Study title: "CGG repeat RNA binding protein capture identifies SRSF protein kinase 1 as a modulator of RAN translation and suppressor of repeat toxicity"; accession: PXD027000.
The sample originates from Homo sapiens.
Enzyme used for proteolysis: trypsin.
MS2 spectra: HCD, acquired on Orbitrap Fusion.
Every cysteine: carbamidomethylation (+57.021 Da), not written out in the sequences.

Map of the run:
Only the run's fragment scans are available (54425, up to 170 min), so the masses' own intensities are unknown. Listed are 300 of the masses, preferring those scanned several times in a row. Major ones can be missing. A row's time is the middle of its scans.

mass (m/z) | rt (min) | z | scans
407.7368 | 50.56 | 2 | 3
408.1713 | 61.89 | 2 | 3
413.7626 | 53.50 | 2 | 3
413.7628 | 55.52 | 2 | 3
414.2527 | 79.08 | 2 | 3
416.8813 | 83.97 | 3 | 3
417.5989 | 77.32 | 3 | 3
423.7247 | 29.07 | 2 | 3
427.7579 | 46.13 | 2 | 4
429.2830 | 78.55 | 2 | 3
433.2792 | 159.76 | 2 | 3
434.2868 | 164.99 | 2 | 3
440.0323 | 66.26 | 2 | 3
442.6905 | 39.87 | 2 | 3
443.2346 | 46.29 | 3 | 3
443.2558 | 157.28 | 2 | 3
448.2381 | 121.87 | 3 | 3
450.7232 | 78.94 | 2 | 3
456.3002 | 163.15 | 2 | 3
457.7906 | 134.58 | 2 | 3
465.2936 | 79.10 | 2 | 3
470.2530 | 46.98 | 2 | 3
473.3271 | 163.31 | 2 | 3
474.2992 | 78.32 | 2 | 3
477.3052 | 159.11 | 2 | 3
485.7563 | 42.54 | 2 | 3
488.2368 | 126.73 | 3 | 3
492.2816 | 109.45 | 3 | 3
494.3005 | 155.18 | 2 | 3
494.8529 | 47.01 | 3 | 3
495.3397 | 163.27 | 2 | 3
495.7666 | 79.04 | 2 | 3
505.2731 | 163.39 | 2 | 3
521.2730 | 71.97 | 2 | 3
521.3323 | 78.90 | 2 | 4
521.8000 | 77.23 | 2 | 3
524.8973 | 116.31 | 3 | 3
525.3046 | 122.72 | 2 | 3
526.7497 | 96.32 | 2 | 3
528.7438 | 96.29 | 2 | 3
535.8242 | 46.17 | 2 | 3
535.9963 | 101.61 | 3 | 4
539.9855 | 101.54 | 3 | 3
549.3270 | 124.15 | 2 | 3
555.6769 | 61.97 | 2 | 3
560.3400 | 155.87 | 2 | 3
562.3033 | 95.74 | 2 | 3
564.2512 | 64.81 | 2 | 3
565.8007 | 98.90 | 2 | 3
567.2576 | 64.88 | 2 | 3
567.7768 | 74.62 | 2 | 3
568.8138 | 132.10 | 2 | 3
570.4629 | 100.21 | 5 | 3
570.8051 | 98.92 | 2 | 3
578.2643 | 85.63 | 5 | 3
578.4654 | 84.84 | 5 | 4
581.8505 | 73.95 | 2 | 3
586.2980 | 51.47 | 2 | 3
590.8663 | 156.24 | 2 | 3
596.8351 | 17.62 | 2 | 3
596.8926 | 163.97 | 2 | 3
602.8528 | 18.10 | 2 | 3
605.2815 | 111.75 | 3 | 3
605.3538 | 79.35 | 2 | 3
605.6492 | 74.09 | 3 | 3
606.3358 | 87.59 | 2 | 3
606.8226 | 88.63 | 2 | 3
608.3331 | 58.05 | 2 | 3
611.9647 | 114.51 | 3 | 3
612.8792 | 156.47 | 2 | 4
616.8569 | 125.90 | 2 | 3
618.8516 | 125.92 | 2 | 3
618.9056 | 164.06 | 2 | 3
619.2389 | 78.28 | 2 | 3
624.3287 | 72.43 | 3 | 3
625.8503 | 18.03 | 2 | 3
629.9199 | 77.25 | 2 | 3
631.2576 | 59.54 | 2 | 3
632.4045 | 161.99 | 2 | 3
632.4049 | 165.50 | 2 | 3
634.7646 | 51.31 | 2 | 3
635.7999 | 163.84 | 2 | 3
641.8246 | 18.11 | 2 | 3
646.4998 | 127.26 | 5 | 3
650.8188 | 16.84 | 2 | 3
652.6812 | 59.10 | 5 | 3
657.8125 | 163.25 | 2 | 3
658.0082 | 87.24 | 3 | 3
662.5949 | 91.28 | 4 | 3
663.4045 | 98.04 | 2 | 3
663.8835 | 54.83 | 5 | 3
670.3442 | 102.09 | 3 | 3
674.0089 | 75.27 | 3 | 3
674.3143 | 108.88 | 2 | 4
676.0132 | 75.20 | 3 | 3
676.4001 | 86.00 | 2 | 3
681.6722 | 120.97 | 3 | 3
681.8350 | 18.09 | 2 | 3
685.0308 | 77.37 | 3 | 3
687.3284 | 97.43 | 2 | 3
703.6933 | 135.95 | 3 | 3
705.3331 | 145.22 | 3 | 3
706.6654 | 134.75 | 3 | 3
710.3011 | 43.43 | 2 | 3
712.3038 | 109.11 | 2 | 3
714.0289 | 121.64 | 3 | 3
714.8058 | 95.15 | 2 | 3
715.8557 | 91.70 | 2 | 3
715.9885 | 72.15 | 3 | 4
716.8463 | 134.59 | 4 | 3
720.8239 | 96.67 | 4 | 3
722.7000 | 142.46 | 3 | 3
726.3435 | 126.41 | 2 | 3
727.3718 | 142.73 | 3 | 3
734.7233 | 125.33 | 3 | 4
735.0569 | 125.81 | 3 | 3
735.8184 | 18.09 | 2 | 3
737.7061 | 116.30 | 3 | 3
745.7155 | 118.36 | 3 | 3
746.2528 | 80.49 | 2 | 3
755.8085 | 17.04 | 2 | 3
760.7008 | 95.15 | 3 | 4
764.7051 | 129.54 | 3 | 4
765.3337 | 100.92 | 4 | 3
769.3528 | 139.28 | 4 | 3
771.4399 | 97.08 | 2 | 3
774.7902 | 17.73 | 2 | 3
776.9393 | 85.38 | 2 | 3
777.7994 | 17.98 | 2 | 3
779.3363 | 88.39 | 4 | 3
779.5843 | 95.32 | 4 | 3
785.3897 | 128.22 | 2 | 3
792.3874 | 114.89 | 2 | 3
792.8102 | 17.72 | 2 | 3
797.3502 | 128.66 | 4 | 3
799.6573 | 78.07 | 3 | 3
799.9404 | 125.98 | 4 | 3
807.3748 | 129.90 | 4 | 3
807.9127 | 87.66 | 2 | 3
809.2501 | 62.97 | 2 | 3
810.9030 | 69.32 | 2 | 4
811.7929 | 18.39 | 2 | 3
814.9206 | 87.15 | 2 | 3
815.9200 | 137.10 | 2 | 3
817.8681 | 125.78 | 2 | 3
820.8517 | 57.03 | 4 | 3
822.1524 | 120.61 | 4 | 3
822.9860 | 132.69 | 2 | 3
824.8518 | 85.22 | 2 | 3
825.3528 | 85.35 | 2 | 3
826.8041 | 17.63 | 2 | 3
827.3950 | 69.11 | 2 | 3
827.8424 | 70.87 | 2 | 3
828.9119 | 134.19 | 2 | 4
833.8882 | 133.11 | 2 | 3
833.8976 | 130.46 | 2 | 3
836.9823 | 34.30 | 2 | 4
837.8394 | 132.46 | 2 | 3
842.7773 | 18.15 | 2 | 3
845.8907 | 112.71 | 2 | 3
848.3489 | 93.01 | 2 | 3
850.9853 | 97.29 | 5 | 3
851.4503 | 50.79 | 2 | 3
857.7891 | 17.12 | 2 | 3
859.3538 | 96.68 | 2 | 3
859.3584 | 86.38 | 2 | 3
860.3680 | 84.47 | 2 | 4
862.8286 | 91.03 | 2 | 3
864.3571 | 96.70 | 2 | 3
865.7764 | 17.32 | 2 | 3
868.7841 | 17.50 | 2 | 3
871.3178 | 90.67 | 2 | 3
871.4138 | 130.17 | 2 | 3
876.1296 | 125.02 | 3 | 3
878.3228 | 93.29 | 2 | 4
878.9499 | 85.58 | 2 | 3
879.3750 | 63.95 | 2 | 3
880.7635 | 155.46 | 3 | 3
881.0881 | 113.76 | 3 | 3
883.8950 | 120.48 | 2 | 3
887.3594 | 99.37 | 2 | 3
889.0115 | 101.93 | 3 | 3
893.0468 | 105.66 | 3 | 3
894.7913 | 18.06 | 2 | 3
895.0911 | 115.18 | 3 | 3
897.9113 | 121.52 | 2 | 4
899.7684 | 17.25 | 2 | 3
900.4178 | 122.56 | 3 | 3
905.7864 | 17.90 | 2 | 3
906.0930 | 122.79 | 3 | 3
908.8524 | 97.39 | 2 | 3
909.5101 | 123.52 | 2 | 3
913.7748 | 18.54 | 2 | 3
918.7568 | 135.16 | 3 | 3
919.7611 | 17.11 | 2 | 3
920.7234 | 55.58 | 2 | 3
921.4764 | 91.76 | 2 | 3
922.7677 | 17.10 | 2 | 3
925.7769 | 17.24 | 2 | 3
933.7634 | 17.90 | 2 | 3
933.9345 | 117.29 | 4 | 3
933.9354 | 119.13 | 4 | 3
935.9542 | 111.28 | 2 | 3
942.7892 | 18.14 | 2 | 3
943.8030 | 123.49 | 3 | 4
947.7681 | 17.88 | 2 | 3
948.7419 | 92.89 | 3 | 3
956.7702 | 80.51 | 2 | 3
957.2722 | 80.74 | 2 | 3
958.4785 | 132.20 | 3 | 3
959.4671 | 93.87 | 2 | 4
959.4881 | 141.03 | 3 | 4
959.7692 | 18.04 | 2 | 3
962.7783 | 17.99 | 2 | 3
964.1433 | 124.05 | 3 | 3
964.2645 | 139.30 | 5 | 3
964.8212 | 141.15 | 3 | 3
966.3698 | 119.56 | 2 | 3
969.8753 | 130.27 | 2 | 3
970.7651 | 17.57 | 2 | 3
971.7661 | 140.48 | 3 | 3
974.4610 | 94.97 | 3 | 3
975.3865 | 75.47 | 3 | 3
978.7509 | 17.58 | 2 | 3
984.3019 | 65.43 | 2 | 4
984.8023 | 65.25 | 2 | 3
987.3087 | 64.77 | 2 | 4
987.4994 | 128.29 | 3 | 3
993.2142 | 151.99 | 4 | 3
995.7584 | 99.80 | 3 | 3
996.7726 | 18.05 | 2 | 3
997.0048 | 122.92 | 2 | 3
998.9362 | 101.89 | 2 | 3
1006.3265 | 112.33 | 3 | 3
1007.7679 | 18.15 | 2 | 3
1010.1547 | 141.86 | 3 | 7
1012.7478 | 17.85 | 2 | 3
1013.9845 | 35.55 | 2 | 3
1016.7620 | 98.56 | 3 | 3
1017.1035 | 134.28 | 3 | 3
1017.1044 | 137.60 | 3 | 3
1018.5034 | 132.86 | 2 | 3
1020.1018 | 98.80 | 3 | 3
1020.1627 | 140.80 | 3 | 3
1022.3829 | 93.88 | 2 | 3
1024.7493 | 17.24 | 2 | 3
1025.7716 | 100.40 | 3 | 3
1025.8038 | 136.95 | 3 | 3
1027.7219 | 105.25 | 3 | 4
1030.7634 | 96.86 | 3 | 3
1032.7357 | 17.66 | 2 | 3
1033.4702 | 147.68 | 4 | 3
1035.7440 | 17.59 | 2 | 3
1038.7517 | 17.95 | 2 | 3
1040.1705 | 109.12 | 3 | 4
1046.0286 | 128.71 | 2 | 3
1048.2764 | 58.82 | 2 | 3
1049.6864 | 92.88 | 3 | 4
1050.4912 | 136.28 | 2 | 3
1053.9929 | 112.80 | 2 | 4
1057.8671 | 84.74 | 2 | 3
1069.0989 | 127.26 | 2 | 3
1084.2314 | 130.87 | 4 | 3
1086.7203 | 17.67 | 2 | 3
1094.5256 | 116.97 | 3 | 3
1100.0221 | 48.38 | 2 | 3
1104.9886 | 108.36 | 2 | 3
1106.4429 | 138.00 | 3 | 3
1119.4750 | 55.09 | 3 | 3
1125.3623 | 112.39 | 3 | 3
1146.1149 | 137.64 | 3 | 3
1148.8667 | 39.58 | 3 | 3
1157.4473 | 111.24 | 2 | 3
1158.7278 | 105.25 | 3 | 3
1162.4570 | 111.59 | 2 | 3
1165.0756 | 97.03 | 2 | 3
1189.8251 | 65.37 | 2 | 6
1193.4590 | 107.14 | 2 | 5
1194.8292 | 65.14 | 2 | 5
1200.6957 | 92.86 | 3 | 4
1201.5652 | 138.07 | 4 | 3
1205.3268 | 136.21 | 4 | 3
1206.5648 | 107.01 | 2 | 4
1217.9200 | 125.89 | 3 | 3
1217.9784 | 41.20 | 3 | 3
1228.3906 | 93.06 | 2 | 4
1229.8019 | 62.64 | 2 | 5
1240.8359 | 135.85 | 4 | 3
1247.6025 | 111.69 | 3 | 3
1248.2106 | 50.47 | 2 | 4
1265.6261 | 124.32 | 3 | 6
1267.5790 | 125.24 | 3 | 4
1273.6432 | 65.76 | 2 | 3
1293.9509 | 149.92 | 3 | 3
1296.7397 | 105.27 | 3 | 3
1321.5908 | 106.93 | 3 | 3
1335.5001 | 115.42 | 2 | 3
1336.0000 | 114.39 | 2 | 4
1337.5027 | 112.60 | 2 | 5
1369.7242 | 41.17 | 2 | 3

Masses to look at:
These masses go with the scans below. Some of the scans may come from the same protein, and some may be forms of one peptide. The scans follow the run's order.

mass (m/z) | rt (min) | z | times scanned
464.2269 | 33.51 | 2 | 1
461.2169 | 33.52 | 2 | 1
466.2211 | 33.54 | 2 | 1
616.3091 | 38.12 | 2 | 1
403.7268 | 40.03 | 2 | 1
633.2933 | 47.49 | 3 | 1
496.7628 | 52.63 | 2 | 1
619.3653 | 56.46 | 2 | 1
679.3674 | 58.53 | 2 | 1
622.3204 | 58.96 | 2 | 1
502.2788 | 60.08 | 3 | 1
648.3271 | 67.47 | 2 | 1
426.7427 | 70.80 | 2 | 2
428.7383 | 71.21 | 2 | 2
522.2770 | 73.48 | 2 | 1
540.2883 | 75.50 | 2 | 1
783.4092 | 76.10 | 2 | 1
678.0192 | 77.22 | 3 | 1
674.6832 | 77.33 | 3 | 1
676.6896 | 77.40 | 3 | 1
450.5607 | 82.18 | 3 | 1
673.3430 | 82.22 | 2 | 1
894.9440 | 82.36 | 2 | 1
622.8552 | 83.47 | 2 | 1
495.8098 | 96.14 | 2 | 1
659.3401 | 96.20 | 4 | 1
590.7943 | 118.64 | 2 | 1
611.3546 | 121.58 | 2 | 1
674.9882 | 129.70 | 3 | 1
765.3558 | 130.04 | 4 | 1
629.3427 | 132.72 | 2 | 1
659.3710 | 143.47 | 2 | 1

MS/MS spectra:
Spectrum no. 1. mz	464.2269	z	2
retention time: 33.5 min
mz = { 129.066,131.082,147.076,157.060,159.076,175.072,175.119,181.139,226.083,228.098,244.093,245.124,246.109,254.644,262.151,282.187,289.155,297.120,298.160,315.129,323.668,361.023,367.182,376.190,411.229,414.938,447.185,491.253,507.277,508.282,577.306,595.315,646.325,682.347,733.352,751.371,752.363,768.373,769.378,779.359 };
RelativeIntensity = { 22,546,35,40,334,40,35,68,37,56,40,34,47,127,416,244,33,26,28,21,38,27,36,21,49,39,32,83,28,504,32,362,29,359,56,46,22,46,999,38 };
Ranked matches:
#1 SASSSPETR(+6.02) - 99%
Source protein: Serine/arginine repetitive matrix protein 2 (SRRM2, Q9UQ35)
Annotation:
a2	131.08
int. SS-CO	147.08
int. SS-H2O	157.06
b2	159.08
int. SS	175.07
y1	181.14
b3-H2O	228.10
b3	246.11
y4^2+	254.64
y2	282.19
y5-H2O^2+	289.16
y5^2+	298.16
b4-H2O	315.13
y7-H2O^2+	376.19
y3	411.23
y4-NH3	491.25
y4	508.28
y5-H2O	577.31
y5	595.32
y6	682.35
y7-H2O	751.37
y7	769.38

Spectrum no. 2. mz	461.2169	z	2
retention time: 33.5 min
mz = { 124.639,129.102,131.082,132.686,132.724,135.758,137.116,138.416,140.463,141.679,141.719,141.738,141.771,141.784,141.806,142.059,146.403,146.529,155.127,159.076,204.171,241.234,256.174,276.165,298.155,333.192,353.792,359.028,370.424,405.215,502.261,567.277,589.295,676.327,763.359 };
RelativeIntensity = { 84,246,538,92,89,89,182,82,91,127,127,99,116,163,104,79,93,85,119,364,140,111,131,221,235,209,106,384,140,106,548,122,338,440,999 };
Against scan 1, this peptide measures about 6.02 Da lighter. Recurring here: scan 1's b2. Shifted by that mass: scan 1's y2 to 276.17, y3 to 405.22, y4 to 502.26, y5 to 589.30, y6 to 676.33.
Ranked matches:
#1 SASSSPETR - 99%
Source protein: Serine/arginine repetitive matrix protein 2 (SRRM2, Q9UQ35)
Annotation:
a2	131.08
b2	159.08
y2	276.17
y3	405.22
y4	502.26
y5	589.30
y6	676.33
y7	763.36

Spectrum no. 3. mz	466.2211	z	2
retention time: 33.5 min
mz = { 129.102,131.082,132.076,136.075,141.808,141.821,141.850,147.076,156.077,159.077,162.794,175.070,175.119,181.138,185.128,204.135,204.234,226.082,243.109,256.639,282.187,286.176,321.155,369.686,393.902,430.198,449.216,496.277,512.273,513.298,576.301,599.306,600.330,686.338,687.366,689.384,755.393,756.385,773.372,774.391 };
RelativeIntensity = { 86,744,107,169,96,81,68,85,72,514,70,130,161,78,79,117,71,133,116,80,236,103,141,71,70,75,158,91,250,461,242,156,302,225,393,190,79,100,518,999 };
Against scan 2, this peptide measures about 10.01 Da heavier. Shared peaks include that scan's b2. Moved by the same mass: that scan's y2 to 286.18, y4 to 512.27, y5 to 599.31, y6 to 686.34, y7 to 773.37.
Ranked matches:
#1 SASSSPETR(+10.01) - 99%
Source protein: Serine/arginine repetitive matrix protein 2 (SRRM2, Q9UQ35)
Annotation:
a2	131.08
b2	159.08
y1	185.13
y4^2+	256.64
y2	286.18
y4	512.27
y5	599.31
y6	686.34
y7	773.37

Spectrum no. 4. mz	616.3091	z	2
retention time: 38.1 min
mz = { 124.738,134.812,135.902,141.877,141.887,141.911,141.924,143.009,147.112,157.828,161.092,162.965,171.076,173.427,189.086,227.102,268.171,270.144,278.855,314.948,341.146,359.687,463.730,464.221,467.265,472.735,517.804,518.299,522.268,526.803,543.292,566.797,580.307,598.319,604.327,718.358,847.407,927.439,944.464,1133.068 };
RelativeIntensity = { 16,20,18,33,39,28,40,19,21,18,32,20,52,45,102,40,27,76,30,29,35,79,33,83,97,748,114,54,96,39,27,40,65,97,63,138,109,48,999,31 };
Ranked matches:
#1 TSVPENHAQSR(+6.02) - 99%
Source protein: Serine/arginine repetitive matrix protein 2 (SRRM2, Q9UQ35)
Annotation:
a2	161.09
b2-H2O	171.08
b2	189.09
int. PE	227.10
y2	268.17
b3-H2O	270.14
int. PEN	341.15
y6^2+	359.69
y8-H2O^2+	463.73
y8-NH3^2+	464.22
y4	467.27
y8^2+	472.74
y9^2+	522.27
y5	604.33
y6	718.36
y7	847.41
y8-NH3	927.44
y8	944.46

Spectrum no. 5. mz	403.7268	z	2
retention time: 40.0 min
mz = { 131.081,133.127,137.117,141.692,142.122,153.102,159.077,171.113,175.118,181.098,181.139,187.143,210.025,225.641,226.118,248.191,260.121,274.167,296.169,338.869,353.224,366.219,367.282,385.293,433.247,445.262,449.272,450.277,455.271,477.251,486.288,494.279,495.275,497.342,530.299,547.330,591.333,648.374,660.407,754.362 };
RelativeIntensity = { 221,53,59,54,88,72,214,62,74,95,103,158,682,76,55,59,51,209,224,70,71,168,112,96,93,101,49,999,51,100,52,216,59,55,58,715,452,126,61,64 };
Ranked matches:
#1 SATPPATR(+6.02) - 99%
Source protein: Serine/arginine repetitive matrix protein 2 (SRRM2, Q9UQ35)
Annotation:
a2	131.08
b2	159.08
y1	181.14
y4^2+	225.64
b3	260.12
y5^2+	274.17
y3	353.22
y4-NH3	433.25
y4	450.28
y5-NH3	530.30
y5	547.33
y6	648.37

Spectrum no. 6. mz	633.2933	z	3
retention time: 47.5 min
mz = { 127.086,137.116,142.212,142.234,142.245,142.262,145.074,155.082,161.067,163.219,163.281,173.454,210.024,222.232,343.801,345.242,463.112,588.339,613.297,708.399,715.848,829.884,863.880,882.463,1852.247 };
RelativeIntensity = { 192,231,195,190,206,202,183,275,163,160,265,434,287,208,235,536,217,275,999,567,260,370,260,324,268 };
Ranked matches:
#1 GPSPEGSSSTESSPEHPPK(+4.03) - 90%
Source protein: Serine/arginine repetitive matrix protein 2 (SRRM2, Q9UQ35)
Annotation:
a2	127.09
b2	155.08
y3	345.24
y6	708.40
y8	882.46

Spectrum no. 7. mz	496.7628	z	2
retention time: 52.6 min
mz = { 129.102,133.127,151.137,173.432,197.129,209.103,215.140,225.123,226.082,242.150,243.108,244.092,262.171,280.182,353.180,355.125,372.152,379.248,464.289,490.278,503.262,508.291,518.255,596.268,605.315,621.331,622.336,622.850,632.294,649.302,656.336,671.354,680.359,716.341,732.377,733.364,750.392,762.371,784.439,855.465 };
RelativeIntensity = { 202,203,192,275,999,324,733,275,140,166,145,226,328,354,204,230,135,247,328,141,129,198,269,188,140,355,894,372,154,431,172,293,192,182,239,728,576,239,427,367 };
Ranked matches:
#1 ELQNEVEK(+4.03) - 99%
Source protein: Polyadenylate-binding protein 2 (PABPN1, Q86U42) (or a close relative)
Annotation:
y1-H2O	133.13
y1	151.14
a2	215.14
b2-H2O	225.12
int. NE-H2O	226.08
int. LQ	242.15
int. QN	243.11
int. NE	244.09
y2-H2O	262.17
y2	280.18
b3-H2O	353.18
int. QNE	372.15
y3	379.25
y4-H2O	490.28
y4	508.29
b5-H2O	596.27
y5-NH3	605.32
y5	622.34
y6-H2O	732.38
y6-NH3	733.36
y6	750.39

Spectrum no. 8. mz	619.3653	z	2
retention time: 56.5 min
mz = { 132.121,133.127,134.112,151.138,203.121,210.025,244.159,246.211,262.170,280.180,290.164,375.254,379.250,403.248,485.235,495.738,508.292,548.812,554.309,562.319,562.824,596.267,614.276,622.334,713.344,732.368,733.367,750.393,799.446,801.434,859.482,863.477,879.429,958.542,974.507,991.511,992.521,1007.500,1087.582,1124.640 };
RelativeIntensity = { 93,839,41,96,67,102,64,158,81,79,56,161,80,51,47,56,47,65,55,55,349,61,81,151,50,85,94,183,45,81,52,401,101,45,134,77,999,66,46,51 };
Compared with scan 7, this peptide measures about 245.21 Da heavier. Recurring here: that scan's y1, y2, y3, y4, y5 and y6.
Ranked matches:
#1 LK(+4.03)ELQNEVEK(+4.03) - 99%
Source protein: Polyadenylate-binding protein 2 (PABPN1, Q86U42) (or a close relative)
Annotation:
y1-H2O	133.13
y1-NH3	134.11
y1	151.14
b2	246.21
y2-H2O	262.17
y2	280.18
b3	375.25
y3	379.25
int. ELQN	485.24
y4	508.29
y9-NH3^2+	554.31
y9^2+	562.82
y5	622.33
y6-NH3	733.37
y6	750.39
b7	859.48
y7	863.48
b8	958.54
y8-H2O	974.51
y8	992.52
y9	1124.64

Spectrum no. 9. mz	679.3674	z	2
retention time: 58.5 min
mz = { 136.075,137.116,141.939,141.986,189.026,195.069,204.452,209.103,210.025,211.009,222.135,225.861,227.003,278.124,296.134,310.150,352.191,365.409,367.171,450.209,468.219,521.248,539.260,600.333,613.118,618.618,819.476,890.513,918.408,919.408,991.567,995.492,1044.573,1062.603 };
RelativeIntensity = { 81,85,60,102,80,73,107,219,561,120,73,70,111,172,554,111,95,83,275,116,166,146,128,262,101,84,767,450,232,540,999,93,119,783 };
Ranked matches:
#1 SAHATAPVNIAGSR(+6.02) - 90%
Source protein: Serine/arginine repetitive matrix protein 2 (SRRM2, Q9UQ35)
Annotation:
int. AH	209.10
b3-H2O	278.12
b3	296.13
int. HAT	310.15
b4	367.17
b5-H2O	450.21
b5	468.22
b6-H2O	521.25
b6	539.26
y12^2+	600.33
y8	819.48
y9	890.51
y10	991.57
y11	1062.60

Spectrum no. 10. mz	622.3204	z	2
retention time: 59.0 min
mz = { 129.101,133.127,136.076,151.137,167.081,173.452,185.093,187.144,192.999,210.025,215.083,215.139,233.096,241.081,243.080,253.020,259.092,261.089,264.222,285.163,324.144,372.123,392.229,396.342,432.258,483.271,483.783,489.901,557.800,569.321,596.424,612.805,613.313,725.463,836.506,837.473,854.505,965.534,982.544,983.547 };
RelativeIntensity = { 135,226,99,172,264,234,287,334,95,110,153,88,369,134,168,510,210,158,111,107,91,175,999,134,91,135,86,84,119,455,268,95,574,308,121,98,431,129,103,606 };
Ranked matches:
#1 EMEEEAEK(+4.03)LK(+4.03) - 99%
Source protein: Polyadenylate-binding protein 2 (PABPN1, Q86U42) (or a close relative)
Annotation:
y1-H2O	133.13
y1	151.14
a2	233.10
int. EE-H2O	241.08
b2-H2O	243.08
int. EE	259.09
b2	261.09
y2	264.22
b3-H2O	372.12
y3	396.34
y8-H2O^2+	483.27
y9^2+	557.80
y5	596.42
prec-H2O^2+	613.31
y6	725.46
y7-H2O	836.51
y7-NH3	837.47
y7	854.51
y8-H2O	965.53
y8	983.55

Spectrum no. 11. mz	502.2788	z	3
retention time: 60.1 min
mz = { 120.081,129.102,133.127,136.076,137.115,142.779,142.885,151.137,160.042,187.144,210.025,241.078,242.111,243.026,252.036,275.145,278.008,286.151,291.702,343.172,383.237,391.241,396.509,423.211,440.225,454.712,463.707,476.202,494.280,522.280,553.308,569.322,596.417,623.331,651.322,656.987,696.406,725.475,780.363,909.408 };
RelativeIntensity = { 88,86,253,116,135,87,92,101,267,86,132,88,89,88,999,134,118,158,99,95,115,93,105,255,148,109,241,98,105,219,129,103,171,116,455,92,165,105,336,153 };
Against scan 10, this peptide measures about 261.19 Da heavier. Shared peaks include scan 10's y1, y5 and y6. Shifted by that mass: that scan's b2 to 522.28 (b4 here).
Ranked matches:
#1 VR(+6.02)EMEEEAEK(+4.03)LK(+4.03) - 99%
Source protein: Polyadenylate-binding protein 2 (PABPN1, Q86U42) (or a close relative)
Annotation:
y1-H2O	133.13
y1	151.14
b3	391.24
int. R(+6.02)EM	423.21
b4	522.28
y5	596.42
a5	623.33
b5	651.32
y6	725.48
b6	780.36
b7	909.41

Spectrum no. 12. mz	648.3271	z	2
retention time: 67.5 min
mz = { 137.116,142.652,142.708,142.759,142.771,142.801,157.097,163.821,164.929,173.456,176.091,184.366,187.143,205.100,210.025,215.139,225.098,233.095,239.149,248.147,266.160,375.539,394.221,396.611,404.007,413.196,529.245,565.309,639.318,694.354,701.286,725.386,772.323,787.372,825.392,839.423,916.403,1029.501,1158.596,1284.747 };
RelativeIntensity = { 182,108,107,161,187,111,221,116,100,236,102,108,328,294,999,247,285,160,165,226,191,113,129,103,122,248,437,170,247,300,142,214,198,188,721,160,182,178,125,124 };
Ranked matches:
#1 HSEAFEALQQK(+8.01) - 75%
Source protein: Cytoskeleton-associated protein 4 (CKAP4, Q07065), if the peptide is right
Annotation:
y1-H2O	137.12
b2	225.10
y2-NH3	266.16
y3-NH3	394.22
prec-H2O^2+	639.32
b6	701.29
b7	772.32
y10	1158.60

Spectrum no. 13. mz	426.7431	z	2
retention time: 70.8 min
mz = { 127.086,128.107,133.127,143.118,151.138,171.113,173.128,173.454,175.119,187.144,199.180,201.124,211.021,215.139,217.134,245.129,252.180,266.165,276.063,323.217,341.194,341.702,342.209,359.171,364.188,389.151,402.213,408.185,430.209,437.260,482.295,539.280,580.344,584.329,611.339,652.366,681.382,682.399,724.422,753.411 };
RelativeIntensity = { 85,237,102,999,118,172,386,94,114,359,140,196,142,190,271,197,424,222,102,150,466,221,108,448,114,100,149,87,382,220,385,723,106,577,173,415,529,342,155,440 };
Ranked matches:
#1 VTILCDK(+4.03) - 99%
Source protein: Polyadenylate-binding protein 2 (PABPN1, Q86U42) (or a close relative)
Annotation:
y1-H2O	133.13
y1	151.14
a2	173.13
b2	201.12
y2	266.17
int. LCD	389.15
y3-H2O	408.19
y4	539.28
y5	652.37
y6	753.41

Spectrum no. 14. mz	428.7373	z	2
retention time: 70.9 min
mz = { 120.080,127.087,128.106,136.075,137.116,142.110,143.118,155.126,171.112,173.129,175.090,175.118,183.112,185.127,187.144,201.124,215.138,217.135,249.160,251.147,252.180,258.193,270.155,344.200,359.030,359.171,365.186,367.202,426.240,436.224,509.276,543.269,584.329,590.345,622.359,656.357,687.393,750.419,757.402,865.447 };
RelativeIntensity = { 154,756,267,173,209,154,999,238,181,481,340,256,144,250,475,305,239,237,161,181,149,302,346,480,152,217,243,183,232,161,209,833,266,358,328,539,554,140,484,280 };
Against scan 13, this peptide measures about 3.99 Da heavier. The peaks in common include scan 13's b2. Shifted by that mass: scan 13's y1 to 155.13, y2 to 270.16, y4 to 543.27, y5 to 656.36, y6 to 757.40.
Ranked matches:
#1 VTILCDK(+8.01) - 99%
Source protein: Polyadenylate-binding protein 2 (PABPN1, Q86U42) (or a close relative)
Annotation:
y1-H2O	137.12
y1	155.13
a2	173.13
b2-H2O	183.11
b2	201.12
y2	270.16
y4	543.27
y5	656.36
y6	757.40

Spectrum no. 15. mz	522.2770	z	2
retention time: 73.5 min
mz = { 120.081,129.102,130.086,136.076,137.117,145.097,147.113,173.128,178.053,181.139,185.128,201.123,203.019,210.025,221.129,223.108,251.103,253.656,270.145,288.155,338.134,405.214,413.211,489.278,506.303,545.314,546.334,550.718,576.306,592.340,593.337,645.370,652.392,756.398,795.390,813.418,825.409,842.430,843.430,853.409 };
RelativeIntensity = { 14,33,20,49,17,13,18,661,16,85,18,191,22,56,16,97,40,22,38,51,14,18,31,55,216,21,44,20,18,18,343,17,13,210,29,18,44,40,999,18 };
Ranked matches:
#1 SLSYSPVER(+6.02) - 99%
Source protein: Serine/arginine repetitive matrix protein 2 (SRRM2, Q9UQ35)
Annotation:
Y immonium	136.08
a2	173.13
y1	181.14
b2	201.12
int. SY-CO	223.11
int. SY	251.10
y4^2+	253.66
b3-H2O	270.15
b3	288.16
int. SYS	338.13
y7-H2O^2+	413.21
y4-NH3	489.28
y4	506.30
y5-NH3	576.31
y5	593.34
y6	756.40
y7	843.43

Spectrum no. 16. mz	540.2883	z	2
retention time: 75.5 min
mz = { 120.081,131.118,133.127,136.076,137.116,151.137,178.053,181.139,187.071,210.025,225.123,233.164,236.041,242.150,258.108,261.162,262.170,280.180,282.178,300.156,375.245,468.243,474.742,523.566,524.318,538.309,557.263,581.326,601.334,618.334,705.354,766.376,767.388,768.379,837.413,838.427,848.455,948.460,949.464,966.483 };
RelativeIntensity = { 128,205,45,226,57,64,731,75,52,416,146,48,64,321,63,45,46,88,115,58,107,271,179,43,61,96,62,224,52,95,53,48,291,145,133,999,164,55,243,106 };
Ranked matches:
#1 IQAGEIGEMK(+4.03) - 99%
Source protein: Y-box-binding protein 3 (YBX3, P16989)
Annotation:
y1-H2O	133.13
y1	151.14
int. GE	187.07
b2-NH3	225.12
b2	242.15
int. AGE	258.11
y2	282.18
int. GEI	300.16
y4	468.24
y9-H2O^2+	474.74
y5	581.33
y7	767.39
y8	838.43
y9-NH3	949.46
y9	966.48

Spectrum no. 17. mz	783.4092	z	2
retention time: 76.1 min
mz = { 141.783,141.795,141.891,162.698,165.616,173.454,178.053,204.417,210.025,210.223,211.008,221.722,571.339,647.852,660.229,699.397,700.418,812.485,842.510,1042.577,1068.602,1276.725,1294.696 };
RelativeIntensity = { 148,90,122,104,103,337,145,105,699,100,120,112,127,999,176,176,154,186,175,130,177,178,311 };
Ranked matches:
#1 DGVPEGAQLQGPVHR(+6.02) - 90%
Source protein: Y-box-binding protein 3 (YBX3, P16989)
Annotation:
y5	571.34
y12^2+	647.85
y6	699.40
y7	812.49
y10	1068.60
y12	1294.70

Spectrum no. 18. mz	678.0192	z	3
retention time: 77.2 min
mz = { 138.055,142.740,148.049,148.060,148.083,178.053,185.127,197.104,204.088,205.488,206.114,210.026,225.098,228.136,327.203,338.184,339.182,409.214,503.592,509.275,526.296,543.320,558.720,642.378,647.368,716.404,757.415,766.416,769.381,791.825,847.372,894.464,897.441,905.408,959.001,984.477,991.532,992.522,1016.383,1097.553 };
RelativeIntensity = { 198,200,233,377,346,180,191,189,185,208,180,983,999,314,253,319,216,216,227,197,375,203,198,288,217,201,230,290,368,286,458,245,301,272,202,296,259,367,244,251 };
Ranked matches:
#1 VQEQVHTLLSQDQAQAAR(+10.01) - 90%
Source protein: Cytoskeleton-associated protein 4 (CKAP4, Q07065)
Annotation:
y1	185.13
b2	228.14
y3	327.20
int. VHT	338.18
y5-NH3	509.28
y5	526.30
y7	769.38
y16-NH3^2+	894.46
y8	897.44
y9	984.48
y10	1097.55

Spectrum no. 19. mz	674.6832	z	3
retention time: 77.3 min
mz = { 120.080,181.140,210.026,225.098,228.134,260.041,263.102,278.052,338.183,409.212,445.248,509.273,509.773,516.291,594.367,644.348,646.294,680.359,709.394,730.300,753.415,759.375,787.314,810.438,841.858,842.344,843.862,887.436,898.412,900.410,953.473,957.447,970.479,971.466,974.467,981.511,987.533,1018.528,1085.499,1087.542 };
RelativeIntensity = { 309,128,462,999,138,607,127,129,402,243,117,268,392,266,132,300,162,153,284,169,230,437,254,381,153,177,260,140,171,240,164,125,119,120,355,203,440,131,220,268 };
Against scan 18, the neutral mass is about 10.01 Da lighter. Recurring here: that scan's b2. Shifted by that mass: scan 18's y5 to 516.29, y7 to 759.38, y8 to 887.44, y9 to 974.47, y10 to 1087.54.
Ranked matches:
#1 VQEQVHTLLSQDQAQAAR - 90%
Source protein: Cytoskeleton-associated protein 4 (CKAP4, Q07065)
Annotation:
b2	228.13
int. VHT	338.18
y4	445.25
y5	516.29
y6	644.35
y7	759.38
y8	887.44
y17-NH3^2+	953.47
y9-NH3	957.45
y9	974.47
y10	1087.54

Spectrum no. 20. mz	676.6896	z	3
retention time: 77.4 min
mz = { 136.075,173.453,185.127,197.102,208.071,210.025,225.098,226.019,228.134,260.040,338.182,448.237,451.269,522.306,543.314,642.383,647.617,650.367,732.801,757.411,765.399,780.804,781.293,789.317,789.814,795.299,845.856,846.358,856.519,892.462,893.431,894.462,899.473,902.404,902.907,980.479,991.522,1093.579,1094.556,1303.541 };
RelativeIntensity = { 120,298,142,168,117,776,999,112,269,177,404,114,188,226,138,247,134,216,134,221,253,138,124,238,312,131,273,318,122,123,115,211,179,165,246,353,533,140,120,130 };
Relative to scan 19, this peptide measures about 6.02 Da heavier. The peaks in common include scan 19's b2. Moved by the same mass: scan 19's y4 to 451.27, y5 to 522.31, y6 to 650.37, y7 to 765.40, y9 to 980.48.
Ranked matches:
#1 VQEQVHTLLSQDQAQAAR(+6.02) - 90%
Source protein: Cytoskeleton-associated protein 4 (CKAP4, Q07065)
Annotation:
b2	228.13
y4	451.27
y5	522.31
y6	650.37
y7	765.40
y16-NH3^2+	892.46
y9	980.48
y10	1093.58

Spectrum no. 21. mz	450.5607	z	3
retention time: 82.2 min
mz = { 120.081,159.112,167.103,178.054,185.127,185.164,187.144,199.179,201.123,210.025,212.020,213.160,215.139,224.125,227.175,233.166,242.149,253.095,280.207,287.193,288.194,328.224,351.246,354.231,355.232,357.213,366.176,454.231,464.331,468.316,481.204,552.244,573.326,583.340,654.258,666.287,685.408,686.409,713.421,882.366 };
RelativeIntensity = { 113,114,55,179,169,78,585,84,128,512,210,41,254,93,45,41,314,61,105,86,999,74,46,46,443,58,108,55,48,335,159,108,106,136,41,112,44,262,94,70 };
Ranked matches:
#1 DLHDANTDLIGR(+10.01) - 99%
Source protein: Monocarboxylate transporter 1 (SLC16A1, P53985)
Annotation:
y1	185.13
a2	201.12
y2	242.15
y3	355.23
b3	366.18
y4	468.32
b4	481.20
b5	552.24
y5	583.34
b6	666.29
b8	882.37

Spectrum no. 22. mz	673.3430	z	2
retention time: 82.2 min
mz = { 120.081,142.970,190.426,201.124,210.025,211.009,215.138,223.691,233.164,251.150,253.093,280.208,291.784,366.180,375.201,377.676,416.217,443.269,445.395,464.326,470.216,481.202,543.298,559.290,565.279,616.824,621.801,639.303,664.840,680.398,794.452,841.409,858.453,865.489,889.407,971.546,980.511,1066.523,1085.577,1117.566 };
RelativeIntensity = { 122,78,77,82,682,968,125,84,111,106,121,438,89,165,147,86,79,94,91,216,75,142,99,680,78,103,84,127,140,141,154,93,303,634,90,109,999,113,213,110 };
Relative to scan 21, the neutral mass is about 3.99 Da lighter. Recurring here: that scan's b3 and b4. Moved by the same mass: scan 21's y4 to 464.33.
Ranked matches:
#1 DLHDANTDLIGR(+6.02) - 99%
Source protein: Monocarboxylate transporter 1 (SLC16A1, P53985)
Annotation:
a2	201.12
int. LH	251.15
int. HD	253.09
b3	366.18
y4	464.33
b4	481.20
y10^2+	559.29
prec-NH3^2+	664.84
y6	680.40
y7	794.45
y8	865.49
y9	980.51
y10	1117.57

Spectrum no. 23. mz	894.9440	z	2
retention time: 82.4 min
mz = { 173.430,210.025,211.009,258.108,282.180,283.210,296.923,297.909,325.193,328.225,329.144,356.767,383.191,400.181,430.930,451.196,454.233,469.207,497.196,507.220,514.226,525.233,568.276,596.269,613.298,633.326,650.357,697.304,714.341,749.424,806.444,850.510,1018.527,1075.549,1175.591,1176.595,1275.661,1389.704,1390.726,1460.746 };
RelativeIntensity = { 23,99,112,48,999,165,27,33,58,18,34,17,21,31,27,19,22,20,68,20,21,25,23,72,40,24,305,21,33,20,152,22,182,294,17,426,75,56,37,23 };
Ranked matches:
#1 GAEAANVTGPDGVPVEGSR(+6.02) - 99%
Source protein: Y-box-binding protein 3 (YBX3, P16989)
Annotation:
b3	258.11
y3	325.19
b4	329.14
int. PVEG	383.19
b5	400.18
y4	454.23
b6-NH3	497.20
b6	514.23
b7-NH3	596.27
b7	613.30
y6-NH3	633.33
y6	650.36
b8	714.34
y7	749.42
y8	806.44
y10	1018.53
y11	1075.55
y12	1176.60
y13	1275.66
y14	1389.70
y15	1460.75

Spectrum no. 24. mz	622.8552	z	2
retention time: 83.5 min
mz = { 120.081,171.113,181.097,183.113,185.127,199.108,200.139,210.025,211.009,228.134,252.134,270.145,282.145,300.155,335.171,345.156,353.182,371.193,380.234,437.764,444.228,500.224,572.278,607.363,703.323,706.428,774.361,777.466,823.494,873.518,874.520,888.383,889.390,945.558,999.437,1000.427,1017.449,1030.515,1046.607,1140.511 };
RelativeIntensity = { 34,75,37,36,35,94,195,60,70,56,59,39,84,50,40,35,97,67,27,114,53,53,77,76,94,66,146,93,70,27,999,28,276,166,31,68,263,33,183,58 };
Ranked matches:
#1 TPTAPAVNLAGAR(+6.02) - 99%
Source protein: Serine/arginine repetitive matrix protein 2 (SRRM2, Q9UQ35)
Annotation:
a2	171.11
b2-H2O	181.10
int. LA	185.13
b2	199.11
int. NL-CO	200.14
int. NL	228.13
int. PTA-H2O	252.13
int. PTA	270.15
b3-H2O	282.15
b3	300.16
b4-H2O	353.18
b4	371.19
y4	380.23
y9^2+	437.76
y6	607.36
y7	706.43
y8	777.47
y9	874.52
y10	945.56
y11	1046.61

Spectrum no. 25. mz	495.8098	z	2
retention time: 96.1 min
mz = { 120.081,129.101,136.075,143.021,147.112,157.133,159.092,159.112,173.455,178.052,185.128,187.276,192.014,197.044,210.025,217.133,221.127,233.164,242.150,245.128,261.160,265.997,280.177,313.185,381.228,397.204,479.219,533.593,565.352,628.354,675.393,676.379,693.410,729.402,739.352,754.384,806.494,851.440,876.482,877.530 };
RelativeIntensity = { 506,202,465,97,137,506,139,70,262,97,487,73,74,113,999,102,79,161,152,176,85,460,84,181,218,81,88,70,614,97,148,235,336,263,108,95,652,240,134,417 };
Ranked matches:
#1 LALQALTEK(+4.03) - 99%
Source protein: Cytoskeleton-associated protein 4 (CKAP4, Q07065)
Annotation:
a2	157.13
b2	185.13
y2	280.18
int. ALQ	313.19
y3	381.23
y5	565.35
y6-H2O	675.39
y6-NH3	676.38
y6	693.41
y7	806.49
y8	877.53

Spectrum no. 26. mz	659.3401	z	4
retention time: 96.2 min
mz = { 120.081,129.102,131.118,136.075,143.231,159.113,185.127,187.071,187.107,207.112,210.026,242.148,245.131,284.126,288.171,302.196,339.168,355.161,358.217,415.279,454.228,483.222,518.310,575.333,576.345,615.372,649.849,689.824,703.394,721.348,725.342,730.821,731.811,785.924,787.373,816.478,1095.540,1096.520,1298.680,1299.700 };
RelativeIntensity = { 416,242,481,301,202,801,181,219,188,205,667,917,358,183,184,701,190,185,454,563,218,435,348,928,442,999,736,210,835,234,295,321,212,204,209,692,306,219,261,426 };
Ranked matches:
#1 IQAGEIGEMK(+8.01)DGVPEGAQLQGPVHR(+10.01) - 90%
Source protein: Y-box-binding protein 3 (YBX3, P16989)
Annotation:
y1	185.13
b2	242.15
int. PEG	284.13
y5^2+	288.17
int. PEGA	355.16
int. PEGAQ	483.22
y4	518.31
y5	575.33
y12^2+	649.85
y6	703.39
y7	816.48
y12	1298.68

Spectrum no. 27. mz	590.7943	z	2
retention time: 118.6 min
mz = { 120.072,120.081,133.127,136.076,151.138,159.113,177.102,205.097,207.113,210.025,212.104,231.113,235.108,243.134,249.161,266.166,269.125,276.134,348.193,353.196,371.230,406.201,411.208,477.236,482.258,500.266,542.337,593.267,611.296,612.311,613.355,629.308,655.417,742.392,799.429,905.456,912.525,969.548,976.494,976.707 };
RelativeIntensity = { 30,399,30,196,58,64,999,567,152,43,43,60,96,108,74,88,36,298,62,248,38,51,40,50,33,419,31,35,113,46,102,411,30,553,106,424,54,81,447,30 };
Ranked matches:
#1 GFAYIEFSDK(+4.03) - 99%
Source protein: Polyadenylate-binding protein 2 (PABPN1, Q86U42) (or a close relative)
Annotation:
F immonium	120.08
y1-H2O	133.13
Y immonium	136.08
y1	151.14
a2	177.10
b2	205.10
int. AY-CO	207.11
int. AY	235.11
int. IE	243.13
y2	266.17
b3	276.13
int. AYI	348.19
y3	353.20
int. AYIE	477.24
y4-H2O	482.26
y4	500.27
y5-H2O	611.30
y5	629.31
y6	742.39
y7	905.46
y8	976.49

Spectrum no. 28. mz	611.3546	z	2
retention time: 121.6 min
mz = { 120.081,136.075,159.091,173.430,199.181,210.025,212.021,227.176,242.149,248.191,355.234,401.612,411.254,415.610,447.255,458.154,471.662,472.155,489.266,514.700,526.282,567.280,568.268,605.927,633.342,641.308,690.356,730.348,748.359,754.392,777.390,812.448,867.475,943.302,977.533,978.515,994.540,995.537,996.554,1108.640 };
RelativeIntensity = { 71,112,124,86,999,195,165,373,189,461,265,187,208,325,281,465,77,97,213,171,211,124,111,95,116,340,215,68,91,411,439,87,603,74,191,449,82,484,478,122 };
Ranked matches:
#1 IIQLLDDYPK(+4.03) - 99%
Source protein: Putative ribosomal protein uL10-like (RPLP0P6, Q8NHW5) (or a close relative)
Annotation:
Y immonium	136.08
a2	199.18
b2	227.18
int. IQ	242.15
y2	248.19
b3	355.23
y3	411.25
y8-H2O^2+	489.27
y4	526.28
y5	641.31
y6	754.39
y7	867.48
y8-H2O	977.53
y8-NH3	978.52
y8	995.54

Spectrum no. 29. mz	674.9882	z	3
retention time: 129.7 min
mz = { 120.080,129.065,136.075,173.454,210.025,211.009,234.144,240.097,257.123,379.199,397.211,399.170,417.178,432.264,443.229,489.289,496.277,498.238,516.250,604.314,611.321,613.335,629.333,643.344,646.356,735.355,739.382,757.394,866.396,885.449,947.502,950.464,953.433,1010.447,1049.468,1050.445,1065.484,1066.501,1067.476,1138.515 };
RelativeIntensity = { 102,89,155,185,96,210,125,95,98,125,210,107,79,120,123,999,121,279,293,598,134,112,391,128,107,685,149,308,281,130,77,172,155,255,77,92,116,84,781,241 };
Ranked matches:
#1 TPMSVLQQAGGSMMDGPGPR(+6.02) - 99%
Source protein: Serine/arginine repetitive matrix protein 2 (SRRM2, Q9UQ35)
Annotation:
int. AG	129.07
int. QQ	257.12
b4-H2O	399.17
b4	417.18
y4	432.26
y5	489.29
b5-H2O	498.24
b5	516.25
y6	604.31
b6-H2O	611.32
b6	629.33
y7	735.36
b7-H2O	739.38
b7	757.39
y8	866.40
b8	885.45
y9	953.43
y10	1010.45
y11-H2O	1049.47
y11-NH3	1050.45
y11	1067.48
y12	1138.52

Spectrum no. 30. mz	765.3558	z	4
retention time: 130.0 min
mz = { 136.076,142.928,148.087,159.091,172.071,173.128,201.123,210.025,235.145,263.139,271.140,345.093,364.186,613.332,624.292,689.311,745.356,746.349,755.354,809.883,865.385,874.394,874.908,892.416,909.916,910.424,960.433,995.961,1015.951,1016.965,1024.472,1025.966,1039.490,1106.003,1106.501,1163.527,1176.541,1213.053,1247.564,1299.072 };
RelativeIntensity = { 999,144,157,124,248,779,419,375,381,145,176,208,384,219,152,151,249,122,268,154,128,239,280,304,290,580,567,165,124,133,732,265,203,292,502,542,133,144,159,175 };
Ranked matches:
#1 SIYVGNVDYGATAEELEAHFHGCGSVNR(+6.02) - 99%
Source protein: Polyadenylate-binding protein 2 (PABPN1, Q86U42) (or a close relative)
Annotation:
Y immonium	136.08
int. GN	172.07
a2	173.13
b2	201.12
int. YV-CO	235.15
int. YV	263.14
int. VGN	271.14
b3	364.19
y11^2+	624.29
y13^2+	745.36
y7	755.35
y14^2+	809.88
y15-H2O^2+	865.39
y15^2+	874.39
y8	892.42
y16^2+	909.92
y16^2+ isotope	910.42
y17^2+	960.43
y18^2+	995.96
y19-NH3^2+	1015.95
y19^2+	1024.47
y9	1039.49
y20^2+	1106.00
y20^2+ isotope	1106.50
y21^2+	1163.53
y10	1176.54
y22^2+	1213.05
y11	1247.56

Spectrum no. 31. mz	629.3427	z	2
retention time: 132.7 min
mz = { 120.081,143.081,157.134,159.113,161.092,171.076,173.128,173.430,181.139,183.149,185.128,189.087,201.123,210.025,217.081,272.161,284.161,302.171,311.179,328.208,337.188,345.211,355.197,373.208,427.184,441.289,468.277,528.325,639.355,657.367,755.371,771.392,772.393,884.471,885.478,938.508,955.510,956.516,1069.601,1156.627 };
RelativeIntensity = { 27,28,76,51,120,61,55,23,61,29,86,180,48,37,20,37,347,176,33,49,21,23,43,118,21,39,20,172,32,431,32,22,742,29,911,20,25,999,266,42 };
Ranked matches:
#1 TSLALDESLFR(+6.02) - 99%
Source protein: Polyadenylate-binding protein 2 (PABPN1, Q86U42) (or a close relative)
Annotation:
F immonium	120.08
int. LA-CO	157.13
a2	161.09
b2-H2O	171.08
int. SL-CO	173.13
y1	181.14
int. LA	185.13
b2	189.09
int. SL	201.12
int. ES	217.08
int. SLA	272.16
b3-H2O	284.16
b3	302.17
y2-NH3	311.18
y2	328.21
a4	345.21
b4-H2O	355.20
b4	373.21
y3	441.29
b5-H2O	468.28
y4	528.33
y5-H2O	639.36
y5	657.37
y6-NH3	755.37
y6	772.39
y7	885.48
y8-H2O	938.51
y8	956.52
y9	1069.60
y10	1156.63

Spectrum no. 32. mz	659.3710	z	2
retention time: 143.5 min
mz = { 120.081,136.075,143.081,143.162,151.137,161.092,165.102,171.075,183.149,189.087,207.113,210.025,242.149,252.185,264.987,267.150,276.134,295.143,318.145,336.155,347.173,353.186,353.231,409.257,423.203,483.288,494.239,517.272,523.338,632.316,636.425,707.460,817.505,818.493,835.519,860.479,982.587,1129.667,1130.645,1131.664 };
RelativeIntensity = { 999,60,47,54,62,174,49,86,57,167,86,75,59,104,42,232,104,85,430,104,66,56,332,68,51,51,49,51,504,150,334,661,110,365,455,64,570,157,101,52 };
Ranked matches:
#1 TSFFQALGITTK(+4.03) - 99%
Source protein: Putative ribosomal protein uL10-like (RPLP0P6, Q8NHW5) (or a close relative)
Annotation:
F immonium	120.08
y1	151.14
a2	161.09
b2-H2O	171.08
b2	189.09
int. ALG	242.15
y2	252.19
int. FF-CO	267.15
int. FQ	276.13
int. FF	295.14
b3-H2O	318.15
b3	336.16
int. FQA	347.17
y3	353.23
y8-H2O^2+	409.26
int. FFQ	423.20
y9-NH3^2+	483.29
int. FFQA	494.24
y5	523.34
y6	636.43
y7	707.46
y8-H2O	817.51
y8-NH3	818.49
y8	835.52
y9	982.59
y10	1129.67

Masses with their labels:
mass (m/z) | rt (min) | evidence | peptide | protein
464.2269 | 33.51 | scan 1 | SASSSPETR(+6.02) | SRRM2
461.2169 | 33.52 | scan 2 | SASSSPETR | SRRM2
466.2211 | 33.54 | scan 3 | SASSSPETR(+10.01) | SRRM2
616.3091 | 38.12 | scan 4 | TSVPENHAQSR(+6.02) | SRRM2
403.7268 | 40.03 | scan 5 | SATPPATR(+6.02) | SRRM2
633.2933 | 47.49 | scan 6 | GPSPEGSSSTESSPEHPPK(+4.03) | SRRM2
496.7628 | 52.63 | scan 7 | ELQNEVEK(+4.03) | PABPN1 (or a close relative)
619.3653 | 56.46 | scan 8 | LK(+4.03)ELQNEVEK(+4.03) | PABPN1 (or a close relative)
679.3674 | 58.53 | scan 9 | SAHATAPVNIAGSR(+6.02) | SRRM2
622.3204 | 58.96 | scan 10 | EMEEEAEK(+4.03)LK(+4.03) | PABPN1 (or a close relative)
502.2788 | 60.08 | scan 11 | VR(+6.02)EMEEEAEK(+4.03)LK(+4.03) | PABPN1 (or a close relative)
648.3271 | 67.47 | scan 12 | HSEAFEALQQK(+8.01) (uncertain) | CKAP4, if the peptide is right
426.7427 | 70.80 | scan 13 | VTILCDK(+4.03) | PABPN1 (or a close relative)
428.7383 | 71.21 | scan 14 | VTILCDK(+8.01) | PABPN1 (or a close relative)
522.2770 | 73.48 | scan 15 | SLSYSPVER(+6.02) | SRRM2
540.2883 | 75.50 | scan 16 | IQAGEIGEMK(+4.03) | YBX3
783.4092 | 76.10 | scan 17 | DGVPEGAQLQGPVHR(+6.02) | YBX3
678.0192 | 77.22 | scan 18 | VQEQVHTLLSQDQAQAAR(+10.01) | CKAP4
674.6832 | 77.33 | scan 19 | VQEQVHTLLSQDQAQAAR | CKAP4
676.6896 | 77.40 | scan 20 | VQEQVHTLLSQDQAQAAR(+6.02) | CKAP4
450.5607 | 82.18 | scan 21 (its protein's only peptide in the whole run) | DLHDANTDLIGR(+10.01) | SLC16A1 (rests on one peptide)
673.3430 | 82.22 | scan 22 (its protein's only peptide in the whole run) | DLHDANTDLIGR(+6.02) | SLC16A1 (rests on one peptide)
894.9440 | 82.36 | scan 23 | GAEAANVTGPDGVPVEGSR(+6.02) | YBX3
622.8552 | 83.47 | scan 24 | TPTAPAVNLAGAR(+6.02) | SRRM2
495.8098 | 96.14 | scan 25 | LALQALTEK(+4.03) | CKAP4
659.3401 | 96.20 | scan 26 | IQAGEIGEMK(+8.01)DGVPEGAQLQGPVHR(+10.01) | YBX3
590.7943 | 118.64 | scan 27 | GFAYIEFSDK(+4.03) | PABPN1 (or a close relative)
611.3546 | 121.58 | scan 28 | IIQLLDDYPK(+4.03) | RPLP0P6 (or a close relative)
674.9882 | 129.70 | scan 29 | TPMSVLQQAGGSMMDGPGPR(+6.02) | SRRM2
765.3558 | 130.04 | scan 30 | SIYVGNVDYGATAEELEAHFHGCGSVNR(+6.02) | PABPN1 (or a close relative)
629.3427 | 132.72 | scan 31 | TSLALDESLFR(+6.02) | PABPN1 (or a close relative)
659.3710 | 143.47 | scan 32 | TSFFQALGITTK(+4.03) | RPLP0P6 (or a close relative)

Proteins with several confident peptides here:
- Scans 1, 2, 3, 4, 5, 6, 9, 15, 24 and 29: 8 peptides of Serine/arginine repetitive matrix protein 2 (SRRM2, Q9UQ35). These scans cover residues 1646-1664, 1709-1717, 2090-2097, 2144-2163, 2170-2180, 2289-2301, 2343-2356 and 2690-2698 of its 2752 residues.
- Scans 7, 8, 10, 11, 13, 14, 27, 30 and 31: 8 peptides of Polyadenylate-binding protein 2 (PABPN1, Q86U42). These scans cover residues 126-145, 173-207, 214-223 and 228-238 of its 306 residues. Each could also come from a close relative.
- Scans 16, 17, 23 and 26: 4 peptides of Y-box-binding protein 3 (YBX3, P16989). These scans cover residues 151-169 and 259-283 of its 372 residues.
- Scans 18, 19, 20 and 25: 2 peptides of Cytoskeleton-associated protein 4 (CKAP4, Q07065). These scans cover residues 347-355 and 506-523 of its 602 residues. Scan 12 may belong here too.
- Scans 28 and 32: 2 peptides of Putative ribosomal protein uL10-like (RPLP0P6, Q8NHW5). These scans cover residues 17-26 and 135-146 of its 317 residues. Each could also come from a close relative.